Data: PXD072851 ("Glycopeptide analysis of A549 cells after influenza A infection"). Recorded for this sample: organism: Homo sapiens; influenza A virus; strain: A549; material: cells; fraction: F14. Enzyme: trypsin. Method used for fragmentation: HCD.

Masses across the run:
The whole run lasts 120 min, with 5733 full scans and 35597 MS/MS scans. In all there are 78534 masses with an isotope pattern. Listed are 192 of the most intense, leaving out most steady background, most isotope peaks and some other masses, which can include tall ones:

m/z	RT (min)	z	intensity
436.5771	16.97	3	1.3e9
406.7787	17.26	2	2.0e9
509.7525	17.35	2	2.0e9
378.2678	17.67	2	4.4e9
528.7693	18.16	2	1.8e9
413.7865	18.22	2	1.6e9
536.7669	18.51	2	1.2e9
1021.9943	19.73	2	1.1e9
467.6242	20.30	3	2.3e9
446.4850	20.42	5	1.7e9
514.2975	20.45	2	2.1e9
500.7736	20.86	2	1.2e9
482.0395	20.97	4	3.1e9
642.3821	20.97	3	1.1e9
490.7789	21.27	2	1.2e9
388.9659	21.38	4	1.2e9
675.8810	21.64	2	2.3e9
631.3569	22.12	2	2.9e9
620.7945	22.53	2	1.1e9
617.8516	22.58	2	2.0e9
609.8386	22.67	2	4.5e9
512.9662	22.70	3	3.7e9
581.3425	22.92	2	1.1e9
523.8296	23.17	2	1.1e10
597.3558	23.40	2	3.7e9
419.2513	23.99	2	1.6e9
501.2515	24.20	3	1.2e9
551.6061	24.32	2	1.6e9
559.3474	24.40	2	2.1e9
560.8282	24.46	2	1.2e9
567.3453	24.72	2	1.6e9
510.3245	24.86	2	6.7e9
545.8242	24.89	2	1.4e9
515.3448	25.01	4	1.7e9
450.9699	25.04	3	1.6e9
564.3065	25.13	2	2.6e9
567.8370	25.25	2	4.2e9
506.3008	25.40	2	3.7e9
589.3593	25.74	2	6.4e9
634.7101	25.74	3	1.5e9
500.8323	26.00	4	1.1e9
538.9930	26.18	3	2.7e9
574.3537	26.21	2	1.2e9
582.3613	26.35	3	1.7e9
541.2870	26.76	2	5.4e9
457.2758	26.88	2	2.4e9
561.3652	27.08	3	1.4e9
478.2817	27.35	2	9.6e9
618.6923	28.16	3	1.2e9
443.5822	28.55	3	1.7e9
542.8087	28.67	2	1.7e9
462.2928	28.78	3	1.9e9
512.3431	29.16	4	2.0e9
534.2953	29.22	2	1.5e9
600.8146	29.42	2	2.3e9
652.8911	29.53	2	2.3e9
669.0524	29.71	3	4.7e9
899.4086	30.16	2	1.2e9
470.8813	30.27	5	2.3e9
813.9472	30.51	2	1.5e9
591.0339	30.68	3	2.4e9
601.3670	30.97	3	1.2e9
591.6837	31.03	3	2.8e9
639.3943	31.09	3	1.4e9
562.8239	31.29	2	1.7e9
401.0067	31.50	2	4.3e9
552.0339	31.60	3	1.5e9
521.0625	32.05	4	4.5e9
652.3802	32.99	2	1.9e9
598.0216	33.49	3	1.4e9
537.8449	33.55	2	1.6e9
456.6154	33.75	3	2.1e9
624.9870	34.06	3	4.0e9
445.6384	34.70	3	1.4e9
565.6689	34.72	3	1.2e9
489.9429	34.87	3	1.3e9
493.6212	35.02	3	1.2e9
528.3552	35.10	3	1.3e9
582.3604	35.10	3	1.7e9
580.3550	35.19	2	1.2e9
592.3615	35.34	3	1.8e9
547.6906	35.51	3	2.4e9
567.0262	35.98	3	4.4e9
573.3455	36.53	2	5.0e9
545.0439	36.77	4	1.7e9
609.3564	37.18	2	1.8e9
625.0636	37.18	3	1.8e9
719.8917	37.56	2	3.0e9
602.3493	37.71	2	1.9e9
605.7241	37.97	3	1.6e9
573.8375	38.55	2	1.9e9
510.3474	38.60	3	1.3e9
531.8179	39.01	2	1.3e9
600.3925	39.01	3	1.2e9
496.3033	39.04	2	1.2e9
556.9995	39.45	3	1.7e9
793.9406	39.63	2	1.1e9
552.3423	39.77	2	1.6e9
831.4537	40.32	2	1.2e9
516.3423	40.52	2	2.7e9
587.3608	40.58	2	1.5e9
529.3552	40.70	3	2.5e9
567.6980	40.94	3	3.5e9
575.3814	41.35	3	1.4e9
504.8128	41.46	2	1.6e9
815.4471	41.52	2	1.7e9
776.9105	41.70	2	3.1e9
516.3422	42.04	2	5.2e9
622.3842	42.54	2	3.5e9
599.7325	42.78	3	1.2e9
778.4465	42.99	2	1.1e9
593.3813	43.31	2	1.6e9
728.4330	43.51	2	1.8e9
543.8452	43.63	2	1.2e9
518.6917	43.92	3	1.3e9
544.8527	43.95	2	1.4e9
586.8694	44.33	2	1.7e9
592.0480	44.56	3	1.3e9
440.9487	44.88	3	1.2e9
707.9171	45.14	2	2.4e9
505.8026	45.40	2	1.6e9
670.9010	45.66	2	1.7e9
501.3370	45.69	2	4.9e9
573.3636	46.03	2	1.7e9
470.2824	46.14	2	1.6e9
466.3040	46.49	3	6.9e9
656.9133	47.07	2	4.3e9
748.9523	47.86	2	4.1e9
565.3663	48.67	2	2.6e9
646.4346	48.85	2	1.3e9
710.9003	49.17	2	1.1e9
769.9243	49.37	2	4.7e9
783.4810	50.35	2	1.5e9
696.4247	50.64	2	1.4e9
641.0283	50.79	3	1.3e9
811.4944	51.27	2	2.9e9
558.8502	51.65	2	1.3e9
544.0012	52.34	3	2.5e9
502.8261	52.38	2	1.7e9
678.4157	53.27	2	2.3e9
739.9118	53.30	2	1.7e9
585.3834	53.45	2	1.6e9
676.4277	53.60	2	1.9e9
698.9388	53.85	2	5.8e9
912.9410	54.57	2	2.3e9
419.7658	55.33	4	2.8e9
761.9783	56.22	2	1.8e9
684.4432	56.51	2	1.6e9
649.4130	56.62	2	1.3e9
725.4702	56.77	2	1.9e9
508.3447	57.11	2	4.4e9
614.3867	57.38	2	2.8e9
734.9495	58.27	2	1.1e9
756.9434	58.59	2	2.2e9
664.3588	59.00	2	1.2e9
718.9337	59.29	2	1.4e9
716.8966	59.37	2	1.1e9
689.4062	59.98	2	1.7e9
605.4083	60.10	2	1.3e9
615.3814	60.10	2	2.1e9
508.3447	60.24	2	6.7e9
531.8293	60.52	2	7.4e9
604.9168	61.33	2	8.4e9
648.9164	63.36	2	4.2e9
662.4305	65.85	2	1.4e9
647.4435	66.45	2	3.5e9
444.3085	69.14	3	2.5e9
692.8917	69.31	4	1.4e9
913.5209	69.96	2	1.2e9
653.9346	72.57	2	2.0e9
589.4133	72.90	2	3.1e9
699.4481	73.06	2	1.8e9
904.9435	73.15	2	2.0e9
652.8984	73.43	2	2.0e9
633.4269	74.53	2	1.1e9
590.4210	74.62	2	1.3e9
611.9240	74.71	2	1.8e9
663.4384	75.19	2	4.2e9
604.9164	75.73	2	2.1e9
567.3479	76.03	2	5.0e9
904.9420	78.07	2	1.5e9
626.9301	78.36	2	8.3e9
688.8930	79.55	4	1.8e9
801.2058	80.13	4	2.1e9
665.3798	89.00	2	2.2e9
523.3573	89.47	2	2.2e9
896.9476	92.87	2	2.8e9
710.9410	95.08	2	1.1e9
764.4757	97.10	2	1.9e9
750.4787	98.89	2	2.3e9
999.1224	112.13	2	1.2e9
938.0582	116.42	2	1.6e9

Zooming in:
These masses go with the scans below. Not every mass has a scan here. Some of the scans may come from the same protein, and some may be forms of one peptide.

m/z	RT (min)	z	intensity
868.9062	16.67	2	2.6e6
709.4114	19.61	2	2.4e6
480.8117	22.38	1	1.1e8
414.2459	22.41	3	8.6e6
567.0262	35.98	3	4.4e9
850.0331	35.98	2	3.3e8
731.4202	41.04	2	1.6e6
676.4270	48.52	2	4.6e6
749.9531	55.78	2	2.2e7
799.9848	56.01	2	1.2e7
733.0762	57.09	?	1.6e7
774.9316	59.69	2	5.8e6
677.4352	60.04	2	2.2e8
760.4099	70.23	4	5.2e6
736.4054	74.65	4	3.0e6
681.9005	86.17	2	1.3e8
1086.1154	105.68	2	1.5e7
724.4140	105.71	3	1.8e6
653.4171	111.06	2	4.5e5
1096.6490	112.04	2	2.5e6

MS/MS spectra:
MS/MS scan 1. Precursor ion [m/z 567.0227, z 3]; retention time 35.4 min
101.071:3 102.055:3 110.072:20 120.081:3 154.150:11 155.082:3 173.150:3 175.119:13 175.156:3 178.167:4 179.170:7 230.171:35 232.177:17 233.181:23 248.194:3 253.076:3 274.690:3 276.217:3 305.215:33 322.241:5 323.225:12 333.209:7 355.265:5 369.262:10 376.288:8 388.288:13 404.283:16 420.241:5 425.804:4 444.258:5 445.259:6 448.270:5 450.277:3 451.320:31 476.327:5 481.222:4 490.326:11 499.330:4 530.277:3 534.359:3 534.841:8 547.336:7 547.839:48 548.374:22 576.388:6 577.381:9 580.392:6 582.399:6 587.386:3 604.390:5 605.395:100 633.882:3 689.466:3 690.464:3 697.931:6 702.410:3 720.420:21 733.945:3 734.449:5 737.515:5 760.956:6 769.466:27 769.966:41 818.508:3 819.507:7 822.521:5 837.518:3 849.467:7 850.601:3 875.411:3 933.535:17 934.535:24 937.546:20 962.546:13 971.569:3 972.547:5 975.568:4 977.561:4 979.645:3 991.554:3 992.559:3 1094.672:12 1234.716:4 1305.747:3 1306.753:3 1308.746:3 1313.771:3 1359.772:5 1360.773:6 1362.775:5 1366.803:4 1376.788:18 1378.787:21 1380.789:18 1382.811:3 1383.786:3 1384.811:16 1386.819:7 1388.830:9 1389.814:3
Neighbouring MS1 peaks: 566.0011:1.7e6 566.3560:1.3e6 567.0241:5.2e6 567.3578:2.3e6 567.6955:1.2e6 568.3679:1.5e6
Proposed peptide: (tmtpro)-K(tmtpro)LEDGPK(tmtpro) (confident)
Source protein: Elongation factor 1-alpha 1 (EEF1A1, P68104) (or a close relative)
Matched peaks: imm. E = 102.055 | y2++ = 274.690 | cleaved tag = 305.215 | b1++ = 369.262 | b2++ = 425.804 | y1 = 451.320 | b3++ = 490.326 | b4++ = 547.839 | y2 = 548.374 | y3-H2O = 587.386 | y3 = 605.395 | y4-H2O = 702.410 | y4 = 720.420 | b1 = 737.515 | y5 = 849.467 | b2 = 850.601 | y6 = 962.546 | b3 = 979.645 | b4 = 1094.672

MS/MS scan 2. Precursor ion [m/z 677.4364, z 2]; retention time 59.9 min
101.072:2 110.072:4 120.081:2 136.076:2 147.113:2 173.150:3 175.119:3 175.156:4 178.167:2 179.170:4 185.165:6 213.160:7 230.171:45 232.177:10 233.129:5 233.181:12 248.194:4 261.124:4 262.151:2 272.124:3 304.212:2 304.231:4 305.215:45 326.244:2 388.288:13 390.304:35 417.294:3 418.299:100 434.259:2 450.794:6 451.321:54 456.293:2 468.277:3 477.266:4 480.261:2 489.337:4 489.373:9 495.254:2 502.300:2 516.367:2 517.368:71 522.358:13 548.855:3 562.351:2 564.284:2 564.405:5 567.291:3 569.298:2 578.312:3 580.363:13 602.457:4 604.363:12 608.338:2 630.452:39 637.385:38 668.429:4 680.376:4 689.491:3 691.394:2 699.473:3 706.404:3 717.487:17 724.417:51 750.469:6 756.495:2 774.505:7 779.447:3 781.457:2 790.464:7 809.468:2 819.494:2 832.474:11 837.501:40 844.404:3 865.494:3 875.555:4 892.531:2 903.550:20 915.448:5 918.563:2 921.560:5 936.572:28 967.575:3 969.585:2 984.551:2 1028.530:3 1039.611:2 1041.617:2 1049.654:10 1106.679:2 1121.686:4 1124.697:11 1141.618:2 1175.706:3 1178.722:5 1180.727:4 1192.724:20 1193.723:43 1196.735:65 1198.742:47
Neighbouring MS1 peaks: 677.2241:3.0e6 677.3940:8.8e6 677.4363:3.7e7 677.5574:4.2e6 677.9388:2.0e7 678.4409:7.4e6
Proposed peptide: (tmtpro)-LVLSGEK(tmtpro) (confident)
Source protein: Eukaryotic translation initiation factor 4 gamma 3 (EIF4G3, O43432) (or a close relative)
Matched peaks: int(VL-CO) = 185.165 | int(VL) = 213.160 | cleaved tag = 305.215 | a1 = 390.304 | b1 = 418.299 | y1 = 451.321 | a2 = 489.373 | b2 = 517.368 | y2-H2O = 562.351 | y2 = 580.363 | a3 = 602.457 | b3 = 630.452 | y3 = 637.385 | parent-H2O++ = 668.429 | a4 = 689.491 | b4-H2O = 699.473 | y4-H2O = 706.404 | b4 = 717.487 | y4 = 724.417 | b5-H2O = 756.495 | b5 = 774.505 | y5-H2O = 819.494 | y5 = 837.501 | a6 = 875.555 | b6 = 903.550 | y6-H2O = 918.563 | y6 = 936.572

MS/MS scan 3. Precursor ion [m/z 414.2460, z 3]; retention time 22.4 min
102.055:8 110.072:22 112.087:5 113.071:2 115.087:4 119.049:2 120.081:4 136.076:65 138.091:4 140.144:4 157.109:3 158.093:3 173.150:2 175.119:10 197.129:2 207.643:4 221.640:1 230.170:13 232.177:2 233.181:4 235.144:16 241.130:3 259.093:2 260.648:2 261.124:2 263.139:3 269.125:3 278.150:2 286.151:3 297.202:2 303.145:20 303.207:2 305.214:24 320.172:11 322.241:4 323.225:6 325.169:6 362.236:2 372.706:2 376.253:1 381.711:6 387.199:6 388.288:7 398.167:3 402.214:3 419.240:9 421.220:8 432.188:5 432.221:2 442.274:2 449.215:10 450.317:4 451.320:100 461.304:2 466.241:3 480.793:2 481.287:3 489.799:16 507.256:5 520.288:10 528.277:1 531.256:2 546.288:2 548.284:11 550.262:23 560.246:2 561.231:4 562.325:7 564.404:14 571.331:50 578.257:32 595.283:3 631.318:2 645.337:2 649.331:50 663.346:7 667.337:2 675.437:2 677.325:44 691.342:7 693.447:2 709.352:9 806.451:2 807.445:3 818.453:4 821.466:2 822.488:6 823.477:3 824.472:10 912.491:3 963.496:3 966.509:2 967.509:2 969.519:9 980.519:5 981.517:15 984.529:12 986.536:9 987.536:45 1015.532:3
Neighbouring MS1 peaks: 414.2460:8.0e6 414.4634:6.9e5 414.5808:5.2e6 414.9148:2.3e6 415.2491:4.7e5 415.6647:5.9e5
Proposed peptide: VYREELK(tmtpro) (confident)
Source protein: Annexin A1 (ANXA1, P04083)
Matched peaks: imm. E = 102.055 | imm. R-NH3 = 112.087 | imm. Y = 136.076 | a2 = 235.144 | b2 = 263.139 | cleaved tag = 305.214 | b6-NH3++ = 387.199 | b3-NH3 = 402.214 | b3 = 419.240 | int(YRE) = 449.215 | y1 = 451.320 | y5-H2O++ = 480.793 | y5-NH3++ = 481.287 | y5++ = 489.799 | a4 = 520.288 | int(REEL) = 528.277 | b4-NH3 = 531.256 | b4 = 548.284 | y6-H2O++ = 562.325 | y2 = 564.404 | y6++ = 571.331 | int(YREE) = 578.257 | a5 = 649.331 | y3-H2O = 675.437 | b5 = 677.325 | y3 = 693.447 | y4 = 822.488

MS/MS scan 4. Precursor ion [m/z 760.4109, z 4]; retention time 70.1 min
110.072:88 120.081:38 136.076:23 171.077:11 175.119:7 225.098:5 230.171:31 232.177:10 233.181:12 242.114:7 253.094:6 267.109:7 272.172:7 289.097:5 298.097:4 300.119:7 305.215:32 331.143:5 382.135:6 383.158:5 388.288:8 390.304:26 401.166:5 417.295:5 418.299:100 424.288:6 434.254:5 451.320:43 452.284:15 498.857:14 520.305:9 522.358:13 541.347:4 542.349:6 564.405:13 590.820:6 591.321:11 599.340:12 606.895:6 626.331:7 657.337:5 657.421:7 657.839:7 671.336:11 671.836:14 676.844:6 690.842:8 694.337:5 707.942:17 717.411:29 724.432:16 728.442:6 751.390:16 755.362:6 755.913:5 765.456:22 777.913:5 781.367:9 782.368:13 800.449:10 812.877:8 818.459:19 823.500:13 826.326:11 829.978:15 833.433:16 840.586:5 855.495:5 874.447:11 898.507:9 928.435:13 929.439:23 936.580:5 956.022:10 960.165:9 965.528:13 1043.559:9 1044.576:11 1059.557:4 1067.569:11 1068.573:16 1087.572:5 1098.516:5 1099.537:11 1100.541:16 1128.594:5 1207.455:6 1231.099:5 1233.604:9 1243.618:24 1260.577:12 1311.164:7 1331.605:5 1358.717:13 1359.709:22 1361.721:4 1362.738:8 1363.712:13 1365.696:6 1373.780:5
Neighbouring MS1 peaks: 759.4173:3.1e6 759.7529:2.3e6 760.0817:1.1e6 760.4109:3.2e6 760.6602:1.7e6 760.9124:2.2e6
Proposed peptide: (tmtpro)-IPSDTFYDHEDTTTDK(tmtpro)LK(tmtpro) (confident)
Source protein: Dystroglycan 1 (DAG1, Q14118)
Matched peaks: imm. H = 110.072 | imm. F = 120.081 | imm. Y = 136.076 | int(DH-CO) = 225.098 | int(DH) = 253.094 | int(HE) = 267.109 | int(PSD) = 300.119 | cleaved tag = 305.215 | int(DHE) = 382.135 | a1 = 390.304 | int(PSDT) = 401.166 | b1 = 418.299 | y1 = 451.320 | y3++ = 498.857 | y2 = 564.405 | y10+++ = 599.340 | y5++ = 606.895 | y6++ = 657.421 | b9++ = 690.842 | y7++ = 707.942 | b4 = 717.411 | b10++ = 755.362 | parent-H2O++++ = 755.913 | y8++ = 765.456 | b5-H2O = 800.449 | b11++ = 812.877 | b5 = 818.459 | y9++ = 829.978 | y17+++ = 874.447 | y10++ = 898.507 | y11++ = 956.022 | b6 = 965.528 | b7 = 1128.594 | b8 = 1243.618 | y17++ = 1311.164

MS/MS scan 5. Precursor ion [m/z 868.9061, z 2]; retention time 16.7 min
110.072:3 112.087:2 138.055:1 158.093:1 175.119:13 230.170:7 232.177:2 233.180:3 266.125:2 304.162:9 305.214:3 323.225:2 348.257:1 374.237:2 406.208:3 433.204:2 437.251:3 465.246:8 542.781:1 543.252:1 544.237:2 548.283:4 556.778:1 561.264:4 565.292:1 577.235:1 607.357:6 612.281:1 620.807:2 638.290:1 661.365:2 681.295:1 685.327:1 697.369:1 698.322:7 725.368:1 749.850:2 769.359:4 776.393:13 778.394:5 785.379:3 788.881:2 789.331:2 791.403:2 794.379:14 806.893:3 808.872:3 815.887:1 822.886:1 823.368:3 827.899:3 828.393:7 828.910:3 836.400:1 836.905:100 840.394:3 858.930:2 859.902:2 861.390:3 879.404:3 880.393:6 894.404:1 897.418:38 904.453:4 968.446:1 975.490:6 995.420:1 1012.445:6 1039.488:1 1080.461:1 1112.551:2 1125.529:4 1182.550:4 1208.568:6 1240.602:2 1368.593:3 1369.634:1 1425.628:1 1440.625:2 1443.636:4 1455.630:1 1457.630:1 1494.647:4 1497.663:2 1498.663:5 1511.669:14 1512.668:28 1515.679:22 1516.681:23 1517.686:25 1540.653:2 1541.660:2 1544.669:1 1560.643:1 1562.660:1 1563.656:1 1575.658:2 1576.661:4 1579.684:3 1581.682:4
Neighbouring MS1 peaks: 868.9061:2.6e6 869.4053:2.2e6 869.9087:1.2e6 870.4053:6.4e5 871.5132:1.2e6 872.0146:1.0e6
Proposed peptide: (tmtpro)-C(cam)M(ox)IDQAHQEER (confident)
Source protein: Eukaryotic translation initiation factor 3 subunit K (EIF3K, Q9UBQ5)
Matched peaks: imm. H = 110.072 | imm. R-NH3 = 112.087 | y1-NH3 = 158.093 | y1 = 175.119 | y2 = 304.162 | cleaved tag = 305.214 | y3 = 433.204 | a1 = 437.251 | b1 = 465.246 | y4-H2O = 543.252 | y4-NH3 = 544.237 | b2-CH4SO = 548.283 | y4 = 561.264 | b2 = 612.281 | b3-CH4SO = 661.365 | y5-NH3 = 681.295 | a3 = 697.369 | y5 = 698.322 | b3 = 725.368 | y6 = 769.359 | b4-CH4SO = 776.393 | parent-CH4SO++ = 836.905 | b4 = 840.394 | parent-H2O++ = 859.902 | y7-H2O = 879.404 | y7-NH3 = 880.393 | y7 = 897.418 | b5-CH4SO = 904.453 | b5 = 968.446 | b6-CH4SO = 975.490 | y8-NH3 = 995.420 | y8 = 1012.445 | b6 = 1039.488 | b7-CH4SO = 1112.551 | y9 = 1125.529 | y10-CH4SO = 1208.568 | b8-CH4SO = 1240.602 | b10-H2O = 1544.669

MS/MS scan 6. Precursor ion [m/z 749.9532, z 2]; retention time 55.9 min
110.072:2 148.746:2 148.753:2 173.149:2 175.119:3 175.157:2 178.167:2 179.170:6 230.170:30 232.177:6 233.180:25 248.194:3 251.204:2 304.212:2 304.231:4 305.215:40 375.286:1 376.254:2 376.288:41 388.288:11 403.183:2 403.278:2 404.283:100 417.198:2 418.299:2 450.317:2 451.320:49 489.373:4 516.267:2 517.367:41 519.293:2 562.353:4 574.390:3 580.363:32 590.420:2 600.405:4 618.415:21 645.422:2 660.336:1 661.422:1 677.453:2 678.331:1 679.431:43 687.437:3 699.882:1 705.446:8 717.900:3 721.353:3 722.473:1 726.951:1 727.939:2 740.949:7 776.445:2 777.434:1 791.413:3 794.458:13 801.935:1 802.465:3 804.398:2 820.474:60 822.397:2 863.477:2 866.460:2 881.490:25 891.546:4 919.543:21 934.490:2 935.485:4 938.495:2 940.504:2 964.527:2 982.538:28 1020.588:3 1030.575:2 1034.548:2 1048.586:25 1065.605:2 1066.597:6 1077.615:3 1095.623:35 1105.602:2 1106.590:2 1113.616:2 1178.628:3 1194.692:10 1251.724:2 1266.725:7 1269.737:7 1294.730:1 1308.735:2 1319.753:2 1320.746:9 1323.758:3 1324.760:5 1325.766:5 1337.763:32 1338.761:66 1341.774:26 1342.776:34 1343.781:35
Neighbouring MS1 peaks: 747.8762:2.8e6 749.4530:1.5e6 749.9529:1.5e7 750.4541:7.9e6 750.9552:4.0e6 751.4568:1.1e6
Proposed peptide: (tmtpro)-VLTSDVEK(tmtpro) (confident)
Source protein: NADP-dependent malic enzyme, mitochondrial (ME3, Q16798)
Matched peaks: cleaved tag = 305.215 | a1 = 376.288 | int(TSDV) = 403.183 | b1 = 404.283 | int(LTSD) = 417.198 | y1 = 451.320 | a2 = 489.373 | b2 = 517.367 | y2-H2O = 562.353 | y2 = 580.363 | a3 = 590.420 | b3-H2O = 600.405 | b3 = 618.415 | y3-H2O = 661.422 | a4 = 677.453 | y3 = 679.431 | b4-H2O = 687.437 | b4 = 705.446 | parent-H2O++ = 740.949 | y4-H2O = 776.445 | y4-NH3 = 777.434 | y4 = 794.458 | b5-H2O = 802.465 | b5 = 820.474 | y5-H2O = 863.477 | y5 = 881.490 | a6 = 891.546 | b6 = 919.543 | y6-H2O = 964.527 | y6 = 982.538 | a7 = 1020.588 | b7-H2O = 1030.575 | b7 = 1048.586 | y7-H2O = 1077.615 | y7 = 1095.623

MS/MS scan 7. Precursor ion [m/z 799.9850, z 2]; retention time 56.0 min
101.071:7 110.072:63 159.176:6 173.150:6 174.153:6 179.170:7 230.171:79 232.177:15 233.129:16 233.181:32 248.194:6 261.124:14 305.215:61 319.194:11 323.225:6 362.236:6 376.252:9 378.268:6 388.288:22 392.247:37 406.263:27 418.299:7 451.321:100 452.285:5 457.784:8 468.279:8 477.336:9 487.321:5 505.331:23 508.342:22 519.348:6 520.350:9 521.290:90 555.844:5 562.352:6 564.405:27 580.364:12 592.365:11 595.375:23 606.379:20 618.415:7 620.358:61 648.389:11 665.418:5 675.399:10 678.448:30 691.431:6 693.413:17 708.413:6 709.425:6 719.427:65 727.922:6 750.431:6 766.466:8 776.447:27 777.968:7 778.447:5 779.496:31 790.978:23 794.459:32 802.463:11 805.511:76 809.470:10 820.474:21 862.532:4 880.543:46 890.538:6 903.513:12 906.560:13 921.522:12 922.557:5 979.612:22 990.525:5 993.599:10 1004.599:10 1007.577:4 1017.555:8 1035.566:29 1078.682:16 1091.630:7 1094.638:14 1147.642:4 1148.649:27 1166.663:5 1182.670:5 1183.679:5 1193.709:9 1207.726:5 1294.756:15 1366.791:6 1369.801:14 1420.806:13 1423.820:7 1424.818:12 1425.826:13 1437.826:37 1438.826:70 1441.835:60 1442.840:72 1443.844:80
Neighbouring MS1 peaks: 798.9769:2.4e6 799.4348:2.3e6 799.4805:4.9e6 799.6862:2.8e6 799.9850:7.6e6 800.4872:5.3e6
Proposed peptide: (tmtpro)-SITSTPLSGK(tmtpro) (confident)
Source protein: Ankycorbin (RAI14, Q9P0K7)
Matched peaks: cleaved tag = 305.215 | b1 = 392.247 | y1 = 451.321 | a2 = 477.336 | b2-H2O = 487.321 | b2 = 505.331 | y2 = 508.342 | y3 = 595.375 | b3 = 606.379 | a4 = 665.418 | b4-H2O = 675.399 | y4-NH3 = 691.431 | b4 = 693.413 | a5 = 766.466 | b5-H2O = 776.447 | parent-H2O++ = 790.978 | b5 = 794.459 | y5 = 805.511 | y6 = 906.560 | y7 = 993.599 | b7 = 1004.599 | b8 = 1091.630 | y8 = 1094.638 | b9 = 1148.649 | y9 = 1207.726

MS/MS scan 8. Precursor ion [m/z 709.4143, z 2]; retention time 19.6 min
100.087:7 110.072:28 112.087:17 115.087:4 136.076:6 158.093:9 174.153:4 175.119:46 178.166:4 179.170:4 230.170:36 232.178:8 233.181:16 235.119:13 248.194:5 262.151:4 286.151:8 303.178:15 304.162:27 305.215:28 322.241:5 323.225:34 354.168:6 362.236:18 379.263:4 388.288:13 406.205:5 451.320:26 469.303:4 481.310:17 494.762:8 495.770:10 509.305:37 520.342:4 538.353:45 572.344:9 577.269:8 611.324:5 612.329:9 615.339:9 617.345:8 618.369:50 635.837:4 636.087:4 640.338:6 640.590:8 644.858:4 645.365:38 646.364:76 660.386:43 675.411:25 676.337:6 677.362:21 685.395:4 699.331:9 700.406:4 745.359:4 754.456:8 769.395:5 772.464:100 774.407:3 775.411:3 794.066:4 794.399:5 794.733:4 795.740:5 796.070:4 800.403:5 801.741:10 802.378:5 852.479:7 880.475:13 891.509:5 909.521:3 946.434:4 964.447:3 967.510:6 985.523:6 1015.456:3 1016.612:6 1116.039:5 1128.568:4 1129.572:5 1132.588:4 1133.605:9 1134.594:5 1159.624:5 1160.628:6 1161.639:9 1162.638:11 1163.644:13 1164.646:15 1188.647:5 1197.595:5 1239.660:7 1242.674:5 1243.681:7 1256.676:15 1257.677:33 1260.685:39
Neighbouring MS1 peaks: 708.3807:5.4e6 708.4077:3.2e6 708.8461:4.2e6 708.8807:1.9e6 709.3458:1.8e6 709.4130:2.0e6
Proposed peptide: (tmtpro)-GFHPHSK(tmtpro) (confident)
Source protein: STAM-binding protein (STAMBP, O95630)
Matched peaks: imm. H = 110.072 | cleaved tag = 305.215 | b1 = 362.236 | y1 = 451.320 | a2 = 481.310 | b2 = 509.305 | y2-H2O = 520.342 | y2 = 538.353 | a3 = 618.369 | b3 = 646.364 | y3 = 675.411 | parent-H2O++ = 700.406 | y4-H2O = 754.456 | y4 = 772.464 | a5 = 852.479 | b5 = 880.475 | y5-H2O = 891.509 | y5 = 909.521 | b6 = 967.510

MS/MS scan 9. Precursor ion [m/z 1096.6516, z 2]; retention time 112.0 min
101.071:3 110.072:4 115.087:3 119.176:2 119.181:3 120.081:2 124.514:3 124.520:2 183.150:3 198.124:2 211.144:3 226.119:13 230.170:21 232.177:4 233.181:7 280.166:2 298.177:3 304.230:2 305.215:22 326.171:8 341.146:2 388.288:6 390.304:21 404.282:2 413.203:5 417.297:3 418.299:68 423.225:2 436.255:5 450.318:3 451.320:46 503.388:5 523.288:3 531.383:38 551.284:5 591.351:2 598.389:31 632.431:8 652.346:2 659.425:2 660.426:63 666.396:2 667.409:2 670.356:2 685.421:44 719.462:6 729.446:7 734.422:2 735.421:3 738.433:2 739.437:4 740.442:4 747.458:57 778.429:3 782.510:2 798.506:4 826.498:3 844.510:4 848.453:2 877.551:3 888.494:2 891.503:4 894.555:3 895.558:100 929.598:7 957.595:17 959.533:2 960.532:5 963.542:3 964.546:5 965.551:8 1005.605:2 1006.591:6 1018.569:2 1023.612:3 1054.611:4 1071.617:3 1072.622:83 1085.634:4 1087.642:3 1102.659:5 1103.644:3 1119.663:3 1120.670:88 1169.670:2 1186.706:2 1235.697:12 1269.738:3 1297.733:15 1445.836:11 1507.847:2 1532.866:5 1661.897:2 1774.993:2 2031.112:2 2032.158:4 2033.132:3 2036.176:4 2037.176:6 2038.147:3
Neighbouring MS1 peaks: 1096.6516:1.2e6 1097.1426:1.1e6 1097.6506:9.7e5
Proposed peptide: (tmtpro)-LLESPIDPQPLSFK(tmtpro) (confident)
Source protein: Adipocyte plasma membrane-associated protein (APMAP, Q9HDC9)
Matched peaks: imm. Q = 101.071 | imm. F = 120.081 | int(PI-CO) = 183.150 | int(PQ-CO) = 198.124 | int(PI) = 211.144 | int(PQ) = 226.119 | int(SPI-H2O) = 280.166 | int(SPI) = 298.177 | cleaved tag = 305.215 | int(PID) = 326.171 | int(DPQ) = 341.146 | a1 = 390.304 | int(SPID) = 413.203 | b1 = 418.299 | int(PIDP) = 423.225 | int(PQPL) = 436.255 | y1 = 451.320 | a2 = 503.388 | int(PQPLS) = 523.288 | b2 = 531.383 | int(PIDPQ) = 551.284 | y2 = 598.389 | a3 = 632.431 | b3 = 660.426 | y3-H2O = 667.409 | int(PQPLSF) = 670.356 | y3 = 685.421 | a4 = 719.462 | b4-H2O = 729.446 | b4 = 747.458 | y4 = 798.506 | b5-H2O = 826.498 | b5 = 844.510 | y5-H2O = 877.551 | y5 = 895.558 | a6 = 929.598 | b6 = 957.595 | y6-H2O = 1005.605 | y6-NH3 = 1006.591 | y6 = 1023.612 | b7-H2O = 1054.611 | b7 = 1072.622 | parent-H2O++ = 1087.642 | y7-H2O = 1102.659 | y7-NH3 = 1103.644 | y7 = 1120.670 | b8 = 1169.670 | y8 = 1235.697 | a9 = 1269.738 | b9 = 1297.733 | y10 = 1445.836 | y11 = 1532.866 | y12 = 1661.897 | y13 = 1774.993

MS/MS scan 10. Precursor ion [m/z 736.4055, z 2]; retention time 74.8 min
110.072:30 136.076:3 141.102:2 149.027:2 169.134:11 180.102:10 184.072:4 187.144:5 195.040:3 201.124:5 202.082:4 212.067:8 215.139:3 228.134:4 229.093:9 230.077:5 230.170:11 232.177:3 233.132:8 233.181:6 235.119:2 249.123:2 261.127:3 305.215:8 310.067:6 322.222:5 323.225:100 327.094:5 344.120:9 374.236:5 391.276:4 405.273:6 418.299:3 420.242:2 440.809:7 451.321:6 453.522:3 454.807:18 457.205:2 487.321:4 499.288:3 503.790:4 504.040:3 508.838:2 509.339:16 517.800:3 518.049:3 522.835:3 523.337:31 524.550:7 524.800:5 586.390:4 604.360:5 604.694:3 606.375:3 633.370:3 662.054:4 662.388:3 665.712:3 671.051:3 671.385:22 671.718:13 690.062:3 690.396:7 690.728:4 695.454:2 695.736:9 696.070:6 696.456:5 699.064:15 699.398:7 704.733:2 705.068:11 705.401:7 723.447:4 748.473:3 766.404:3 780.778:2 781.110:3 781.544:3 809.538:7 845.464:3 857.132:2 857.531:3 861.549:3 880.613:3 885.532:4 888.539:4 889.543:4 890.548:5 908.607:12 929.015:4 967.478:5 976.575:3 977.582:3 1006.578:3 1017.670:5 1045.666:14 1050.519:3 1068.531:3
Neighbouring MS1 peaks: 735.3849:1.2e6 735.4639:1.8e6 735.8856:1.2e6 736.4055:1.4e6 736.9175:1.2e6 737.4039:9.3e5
Proposed peptide: no reliable match

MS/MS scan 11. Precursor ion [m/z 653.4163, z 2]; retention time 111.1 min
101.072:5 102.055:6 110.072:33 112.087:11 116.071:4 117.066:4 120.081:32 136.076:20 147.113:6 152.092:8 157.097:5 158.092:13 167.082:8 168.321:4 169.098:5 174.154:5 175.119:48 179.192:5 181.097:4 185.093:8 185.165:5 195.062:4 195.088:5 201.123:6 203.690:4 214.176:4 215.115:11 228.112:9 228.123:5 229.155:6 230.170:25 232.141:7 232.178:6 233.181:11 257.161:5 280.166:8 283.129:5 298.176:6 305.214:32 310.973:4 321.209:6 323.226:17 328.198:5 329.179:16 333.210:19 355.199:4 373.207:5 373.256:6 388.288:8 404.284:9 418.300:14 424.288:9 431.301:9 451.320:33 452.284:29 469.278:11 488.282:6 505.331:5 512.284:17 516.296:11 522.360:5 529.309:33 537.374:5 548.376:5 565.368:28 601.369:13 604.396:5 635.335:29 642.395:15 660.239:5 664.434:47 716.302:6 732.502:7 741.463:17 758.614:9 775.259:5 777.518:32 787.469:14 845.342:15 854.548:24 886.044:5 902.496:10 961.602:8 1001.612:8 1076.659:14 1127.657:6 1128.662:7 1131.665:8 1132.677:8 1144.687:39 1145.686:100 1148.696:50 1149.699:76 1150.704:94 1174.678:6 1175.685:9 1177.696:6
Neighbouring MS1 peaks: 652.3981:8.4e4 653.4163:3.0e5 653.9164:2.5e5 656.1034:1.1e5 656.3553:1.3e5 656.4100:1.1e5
Proposed peptide: (tmtpro)-FLVLPSLGR (confident)
Source protein: Serine/threonine-protein kinase VRK3 (VRK3, Q8IV63)
Matched peaks: imm. R-NH3 = 112.087 | imm. F = 120.081 | y1-NH3 = 158.092 | y1 = 175.119 | y2-NH3 = 215.115 | y2 = 232.141 | int(LPS-H2O) = 280.166 | int(LPS) = 298.176 | cleaved tag = 305.214 | y3-NH3 = 328.198 | int(PSLG) = 355.199 | a1 = 424.288 | b1 = 452.284 | y5-NH3 = 512.284 | y5 = 529.309 | a2 = 537.374 | b2 = 565.368 | y6 = 642.395 | b3 = 664.434 | y7 = 741.463 | b4 = 777.518 | y8 = 854.548 | b6 = 961.602

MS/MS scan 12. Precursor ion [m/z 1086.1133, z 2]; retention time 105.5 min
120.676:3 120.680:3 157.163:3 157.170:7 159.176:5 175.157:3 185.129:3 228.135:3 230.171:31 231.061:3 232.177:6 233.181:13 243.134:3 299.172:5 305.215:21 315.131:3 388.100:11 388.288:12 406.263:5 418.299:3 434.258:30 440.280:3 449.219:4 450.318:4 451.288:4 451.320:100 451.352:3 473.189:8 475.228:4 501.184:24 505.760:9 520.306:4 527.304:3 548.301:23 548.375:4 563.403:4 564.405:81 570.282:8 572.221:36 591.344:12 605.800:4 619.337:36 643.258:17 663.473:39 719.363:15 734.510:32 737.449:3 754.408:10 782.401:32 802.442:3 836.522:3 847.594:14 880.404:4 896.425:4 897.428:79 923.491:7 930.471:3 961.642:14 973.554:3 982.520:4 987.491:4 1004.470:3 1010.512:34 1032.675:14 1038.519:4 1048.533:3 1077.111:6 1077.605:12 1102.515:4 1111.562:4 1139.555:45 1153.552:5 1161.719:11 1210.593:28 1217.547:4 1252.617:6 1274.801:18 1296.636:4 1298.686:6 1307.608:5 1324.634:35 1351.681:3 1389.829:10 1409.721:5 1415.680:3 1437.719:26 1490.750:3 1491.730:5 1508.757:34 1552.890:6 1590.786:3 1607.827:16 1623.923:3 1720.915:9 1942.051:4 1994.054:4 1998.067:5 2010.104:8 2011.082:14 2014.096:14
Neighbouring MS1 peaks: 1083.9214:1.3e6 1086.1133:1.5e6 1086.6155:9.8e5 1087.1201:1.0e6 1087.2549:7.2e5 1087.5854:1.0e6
Proposed peptide: (tmtpro)-ENAYDLEANLAVLK(tmtpro) (confident)
Source protein: Eukaryotic translation initiation factor 3 subunit K (EIF3K, Q9UBQ5)
Matched peaks: int(LA) = 185.129 | int(NL) = 228.135 | int(LE) = 243.134 | int(ANL) = 299.172 | cleaved tag = 305.215 | int(EAN) = 315.131 | a1 = 406.263 | b1 = 434.258 | y1 = 451.320 | a2 = 520.306 | b2 = 548.301 | y2 = 564.405 | a3 = 591.344 | b3 = 619.337 | y3 = 663.473 | y4 = 734.510 | a4 = 754.408 | b4 = 782.401 | y5 = 847.594 | b5-NH3 = 880.404 | b5 = 897.428 | y6 = 961.642 | a6 = 982.520 | b6 = 1010.512 | y7 = 1032.675 | parent-H2O++ = 1077.111 | parent-NH3++ = 1077.605 | a7 = 1111.562 | b7 = 1139.555 | y8 = 1161.719 | b8 = 1210.593 | y9 = 1274.801 | a9 = 1296.636 | b9-NH3 = 1307.608 | b9 = 1324.634 | y10 = 1389.829 | a10 = 1409.721 | b10 = 1437.719 | b11-H2O = 1490.750 | b11-NH3 = 1491.730 | b11 = 1508.757 | y11 = 1552.890 | b12-NH3 = 1590.786 | b12 = 1607.827 | y12 = 1623.923 | b13 = 1720.915

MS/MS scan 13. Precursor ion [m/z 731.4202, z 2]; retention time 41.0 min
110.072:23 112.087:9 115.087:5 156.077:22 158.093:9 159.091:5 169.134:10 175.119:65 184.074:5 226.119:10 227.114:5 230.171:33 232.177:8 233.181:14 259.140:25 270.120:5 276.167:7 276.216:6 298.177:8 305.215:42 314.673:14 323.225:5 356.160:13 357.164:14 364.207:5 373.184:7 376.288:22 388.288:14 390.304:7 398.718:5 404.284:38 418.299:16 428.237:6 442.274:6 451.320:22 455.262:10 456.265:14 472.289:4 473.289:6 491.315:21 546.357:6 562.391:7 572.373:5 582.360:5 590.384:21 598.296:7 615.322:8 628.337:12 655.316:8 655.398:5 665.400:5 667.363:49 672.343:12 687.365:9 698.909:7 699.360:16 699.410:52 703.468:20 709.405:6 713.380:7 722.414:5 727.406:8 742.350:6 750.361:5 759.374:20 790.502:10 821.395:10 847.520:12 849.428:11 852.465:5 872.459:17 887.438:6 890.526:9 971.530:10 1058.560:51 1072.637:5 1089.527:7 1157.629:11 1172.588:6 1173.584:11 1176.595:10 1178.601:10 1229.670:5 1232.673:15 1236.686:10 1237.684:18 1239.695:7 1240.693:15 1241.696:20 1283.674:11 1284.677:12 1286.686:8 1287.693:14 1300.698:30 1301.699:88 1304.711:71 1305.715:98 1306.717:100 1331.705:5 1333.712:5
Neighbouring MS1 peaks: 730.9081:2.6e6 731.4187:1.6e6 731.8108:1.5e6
Proposed peptide: (tmtpro)-VSVISGPQNTR (confident)
Source protein: Zinc finger protein 292 (ZNF292, O60281)
Matched peaks: imm. R-NH3 = 112.087 | y1-NH3 = 158.093 | y1 = 175.119 | y2-NH3 = 259.140 | y2 = 276.167 | cleaved tag = 305.215 | y3-NH3 = 373.184 | a1 = 376.288 | b1 = 404.284 | b2 = 491.315 | a3 = 562.391 | b3-H2O = 572.373 | b3 = 590.384 | y5-NH3 = 598.296 | y5 = 615.322 | y6-NH3 = 655.316 | y6 = 672.343 | b4 = 703.468 | parent-H2O++ = 722.414 | y7-NH3 = 742.350 | y7 = 759.374 | b5 = 790.502 | b6 = 847.520 | y8 = 872.459 | y9 = 971.530 | y10 = 1058.560 | b8 = 1072.637

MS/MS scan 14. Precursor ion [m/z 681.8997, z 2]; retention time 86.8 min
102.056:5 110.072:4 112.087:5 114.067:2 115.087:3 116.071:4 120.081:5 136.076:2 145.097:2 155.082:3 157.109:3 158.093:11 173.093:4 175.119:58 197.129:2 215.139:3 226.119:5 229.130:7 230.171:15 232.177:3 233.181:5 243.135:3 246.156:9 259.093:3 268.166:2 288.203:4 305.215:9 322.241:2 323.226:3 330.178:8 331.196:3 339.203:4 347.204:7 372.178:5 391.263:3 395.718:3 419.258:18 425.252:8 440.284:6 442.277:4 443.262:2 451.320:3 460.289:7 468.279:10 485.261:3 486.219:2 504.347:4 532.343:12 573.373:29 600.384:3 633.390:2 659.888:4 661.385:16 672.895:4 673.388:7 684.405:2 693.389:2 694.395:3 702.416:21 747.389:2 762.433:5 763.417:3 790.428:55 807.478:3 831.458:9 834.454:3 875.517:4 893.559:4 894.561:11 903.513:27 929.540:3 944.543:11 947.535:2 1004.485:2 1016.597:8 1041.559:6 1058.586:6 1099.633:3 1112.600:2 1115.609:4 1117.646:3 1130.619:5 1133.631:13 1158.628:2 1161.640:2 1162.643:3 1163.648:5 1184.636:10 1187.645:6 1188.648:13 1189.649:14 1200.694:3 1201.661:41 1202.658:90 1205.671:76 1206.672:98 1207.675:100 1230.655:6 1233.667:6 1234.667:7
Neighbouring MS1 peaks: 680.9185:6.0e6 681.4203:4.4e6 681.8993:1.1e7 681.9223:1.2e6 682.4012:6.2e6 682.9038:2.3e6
Proposed peptide: (tmtpro)-NIEEILTAR (confident)
Source protein: DNL-type zinc finger protein (DNLZ, Q5SXM8)
Matched peaks: imm. E = 102.056 | imm. R-NH3 = 112.087 | y1-H2O = 157.109 | y1-NH3 = 158.093 | y1 = 175.119 | y2-NH3 = 229.130 | y2 = 246.156 | cleaved tag = 305.215 | y3-NH3 = 330.178 | y3 = 347.204 | int(IEE) = 372.178 | a1 = 391.263 | b1 = 419.258 | y4-H2O = 442.277 | y4-NH3 = 443.262 | y4 = 460.289 | int(IEEI) = 485.261 | a2 = 504.347 | b2 = 532.343 | y5 = 573.373 | a3 = 633.390 | b3 = 661.385 | parent-H2O++ = 672.895 | parent-NH3++ = 673.388 | y6-H2O = 684.405 | y6 = 702.416 | a4 = 762.433 | b4 = 790.428 | y7 = 831.458 | a5 = 875.517 | b5 = 903.513 | y8 = 944.543 | b6 = 1016.597 | b7-H2O = 1099.633 | b7 = 1117.646
Looks chimeric with: (tmtpro)-ESLEALLQR (2+), giving y5 = 600.384 | b4 = 763.417 | b5 = 834.454 | y8 = 929.540 | b6 = 947.535

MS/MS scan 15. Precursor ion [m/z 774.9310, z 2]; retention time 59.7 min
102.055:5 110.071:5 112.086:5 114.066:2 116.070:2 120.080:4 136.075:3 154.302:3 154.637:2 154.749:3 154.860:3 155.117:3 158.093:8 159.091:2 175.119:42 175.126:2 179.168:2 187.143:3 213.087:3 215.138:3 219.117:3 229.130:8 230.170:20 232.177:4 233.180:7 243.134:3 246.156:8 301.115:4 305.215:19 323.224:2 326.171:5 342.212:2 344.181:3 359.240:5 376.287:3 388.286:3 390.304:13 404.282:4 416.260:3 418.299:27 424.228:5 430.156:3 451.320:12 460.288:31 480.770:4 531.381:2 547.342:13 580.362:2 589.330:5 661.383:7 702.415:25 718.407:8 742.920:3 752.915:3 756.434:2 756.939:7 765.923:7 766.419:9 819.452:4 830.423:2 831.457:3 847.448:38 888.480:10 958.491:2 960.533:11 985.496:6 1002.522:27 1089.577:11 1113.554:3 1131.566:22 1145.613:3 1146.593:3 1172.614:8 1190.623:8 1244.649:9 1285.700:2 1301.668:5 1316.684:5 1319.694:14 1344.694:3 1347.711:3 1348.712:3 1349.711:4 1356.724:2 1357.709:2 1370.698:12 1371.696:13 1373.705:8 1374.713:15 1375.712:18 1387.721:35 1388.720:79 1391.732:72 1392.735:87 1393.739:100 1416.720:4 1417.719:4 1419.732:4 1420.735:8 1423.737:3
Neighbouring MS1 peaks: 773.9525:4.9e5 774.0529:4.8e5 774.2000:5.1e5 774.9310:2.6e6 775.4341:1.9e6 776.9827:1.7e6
Proposed peptide: (tmtpro)-LENGEIETIAR (confident)
Source protein: Adipocyte plasma membrane-associated protein (APMAP, Q9HDC9)
Matched peaks: imm. E = 102.055 | imm. R-NH3 = 112.086 | y1-NH3 = 158.093 | y1 = 175.119 | y2-NH3 = 229.130 | y2 = 246.156 | int(ENG) = 301.115 | cleaved tag = 305.215 | int(IET-H2O) = 326.171 | y3-NH3 = 342.212 | int(IET) = 344.181 | y3 = 359.240 | a1 = 390.304 | b1 = 418.299 | int(ENGE) = 430.156 | y4 = 460.288 | b2 = 547.342 | y5 = 589.330 | b3 = 661.383 | y6 = 702.415 | b4 = 718.407 | parent-H2O++ = 765.923 | parent-NH3++ = 766.419 | a5 = 819.452 | b5-NH3 = 830.423 | y7 = 831.457 | b5 = 847.448 | y8 = 888.480 | b6 = 960.533 | y9-NH3 = 985.496 | y9 = 1002.522 | b7 = 1089.577 | y10-H2O = 1113.554 | y10 = 1131.566 | b8-H2O = 1172.614 | b8 = 1190.623 | b9-H2O = 1285.700 | b10-H2O = 1356.724 | b10-NH3 = 1357.709

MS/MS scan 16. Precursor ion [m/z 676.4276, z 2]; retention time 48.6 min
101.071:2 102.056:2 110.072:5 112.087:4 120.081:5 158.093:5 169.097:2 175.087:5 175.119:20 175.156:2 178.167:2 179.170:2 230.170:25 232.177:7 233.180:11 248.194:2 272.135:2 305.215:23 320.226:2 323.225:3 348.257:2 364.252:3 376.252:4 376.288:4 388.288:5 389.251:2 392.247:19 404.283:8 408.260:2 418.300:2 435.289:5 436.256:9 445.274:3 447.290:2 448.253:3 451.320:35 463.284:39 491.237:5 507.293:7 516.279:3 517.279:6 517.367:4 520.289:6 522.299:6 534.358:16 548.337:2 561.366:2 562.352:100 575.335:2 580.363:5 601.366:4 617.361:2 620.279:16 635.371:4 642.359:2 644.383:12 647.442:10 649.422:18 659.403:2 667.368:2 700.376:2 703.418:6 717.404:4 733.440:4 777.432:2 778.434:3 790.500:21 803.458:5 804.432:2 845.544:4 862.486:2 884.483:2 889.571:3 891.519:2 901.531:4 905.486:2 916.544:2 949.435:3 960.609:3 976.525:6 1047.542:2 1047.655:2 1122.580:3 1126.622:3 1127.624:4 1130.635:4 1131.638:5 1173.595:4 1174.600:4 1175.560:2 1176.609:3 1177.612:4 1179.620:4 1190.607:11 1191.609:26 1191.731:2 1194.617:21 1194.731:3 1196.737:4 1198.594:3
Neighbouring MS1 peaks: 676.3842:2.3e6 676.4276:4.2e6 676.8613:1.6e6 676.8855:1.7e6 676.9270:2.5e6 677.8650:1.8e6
Proposed peptide: (tmtpro)-SAVIPEK(tmtpro) (fairly confident)
Source protein: STAM-binding protein (STAMBP, O95630)
Matched peaks: imm. E = 102.056 | cleaved tag = 305.215 | a1 = 364.252 | b1 = 392.247 | a2 = 435.289 | b2-H2O = 445.274 | y1 = 451.320 | b2 = 463.284 | a3 = 534.358 | b3 = 562.352 | y2 = 580.363 | y3-H2O = 659.403 | y4 = 790.500 | y5 = 889.571 | b6 = 901.531 | y6 = 960.609

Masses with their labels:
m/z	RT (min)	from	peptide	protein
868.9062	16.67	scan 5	(tmtpro)-C(cam)M(ox)IDQAHQEER	EIF3K
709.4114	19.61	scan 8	(tmtpro)-GFHPHSK(tmtpro)	STAMBP
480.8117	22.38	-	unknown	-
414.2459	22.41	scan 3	VYREELK(tmtpro)	ANXA1
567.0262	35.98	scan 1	(tmtpro)-K(tmtpro)LEDGPK(tmtpro)	EEF1A1 (or a close relative)
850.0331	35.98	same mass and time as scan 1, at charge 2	(tmtpro)-K(tmtpro)LEDGPK(tmtpro)	EEF1A1 (or a close relative)
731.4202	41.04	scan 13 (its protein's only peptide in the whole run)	(tmtpro)-VSVISGPQNTR	ZNF292 (rests on one peptide)
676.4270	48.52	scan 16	(tmtpro)-SAVIPEK(tmtpro)	STAMBP
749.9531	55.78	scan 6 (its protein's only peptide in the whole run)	(tmtpro)-VLTSDVEK(tmtpro)	ME3 (rests on one peptide)
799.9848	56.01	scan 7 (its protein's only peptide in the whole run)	(tmtpro)-SITSTPLSGK(tmtpro)	RAI14 (rests on one peptide)
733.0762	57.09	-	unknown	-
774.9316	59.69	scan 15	(tmtpro)-LENGEIETIAR	APMAP
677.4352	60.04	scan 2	(tmtpro)-LVLSGEK(tmtpro)	EIF4G3 (or a close relative)
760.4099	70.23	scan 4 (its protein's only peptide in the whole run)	(tmtpro)-IPSDTFYDHEDTTTDK(tmtpro)LK(tmtpro)	DAG1 (rests on one peptide)
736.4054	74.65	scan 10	unknown	-
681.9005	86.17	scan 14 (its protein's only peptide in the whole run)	(tmtpro)-NIEEILTAR	DNLZ (rests on one peptide)
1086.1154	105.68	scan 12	(tmtpro)-ENAYDLEANLAVLK(tmtpro)	EIF3K
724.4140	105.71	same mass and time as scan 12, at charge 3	(tmtpro)-ENAYDLEANLAVLK(tmtpro)	EIF3K
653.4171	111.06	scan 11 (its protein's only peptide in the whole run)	(tmtpro)-FLVLPSLGR	VRK3 (rests on one peptide)
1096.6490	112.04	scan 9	(tmtpro)-LLESPIDPQPLSFK(tmtpro)	APMAP

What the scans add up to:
- Scans 5 and 12: 2 peptides of Eukaryotic translation initiation factor 3 subunit K (EIF3K, Q9UBQ5). These scans cover residues 39-52 and 87-97 of its 218 residues.
- Scans 8 and 16: 2 peptides of STAM-binding protein (STAMBP, O95630). These scans cover residues 82-88 and 394-400 of its 424 residues.
- Scans 9 and 15: 2 peptides of Adipocyte plasma membrane-associated protein (APMAP, Q9HDC9). These scans cover residues 60-73 and 124-134 of its 416 residues.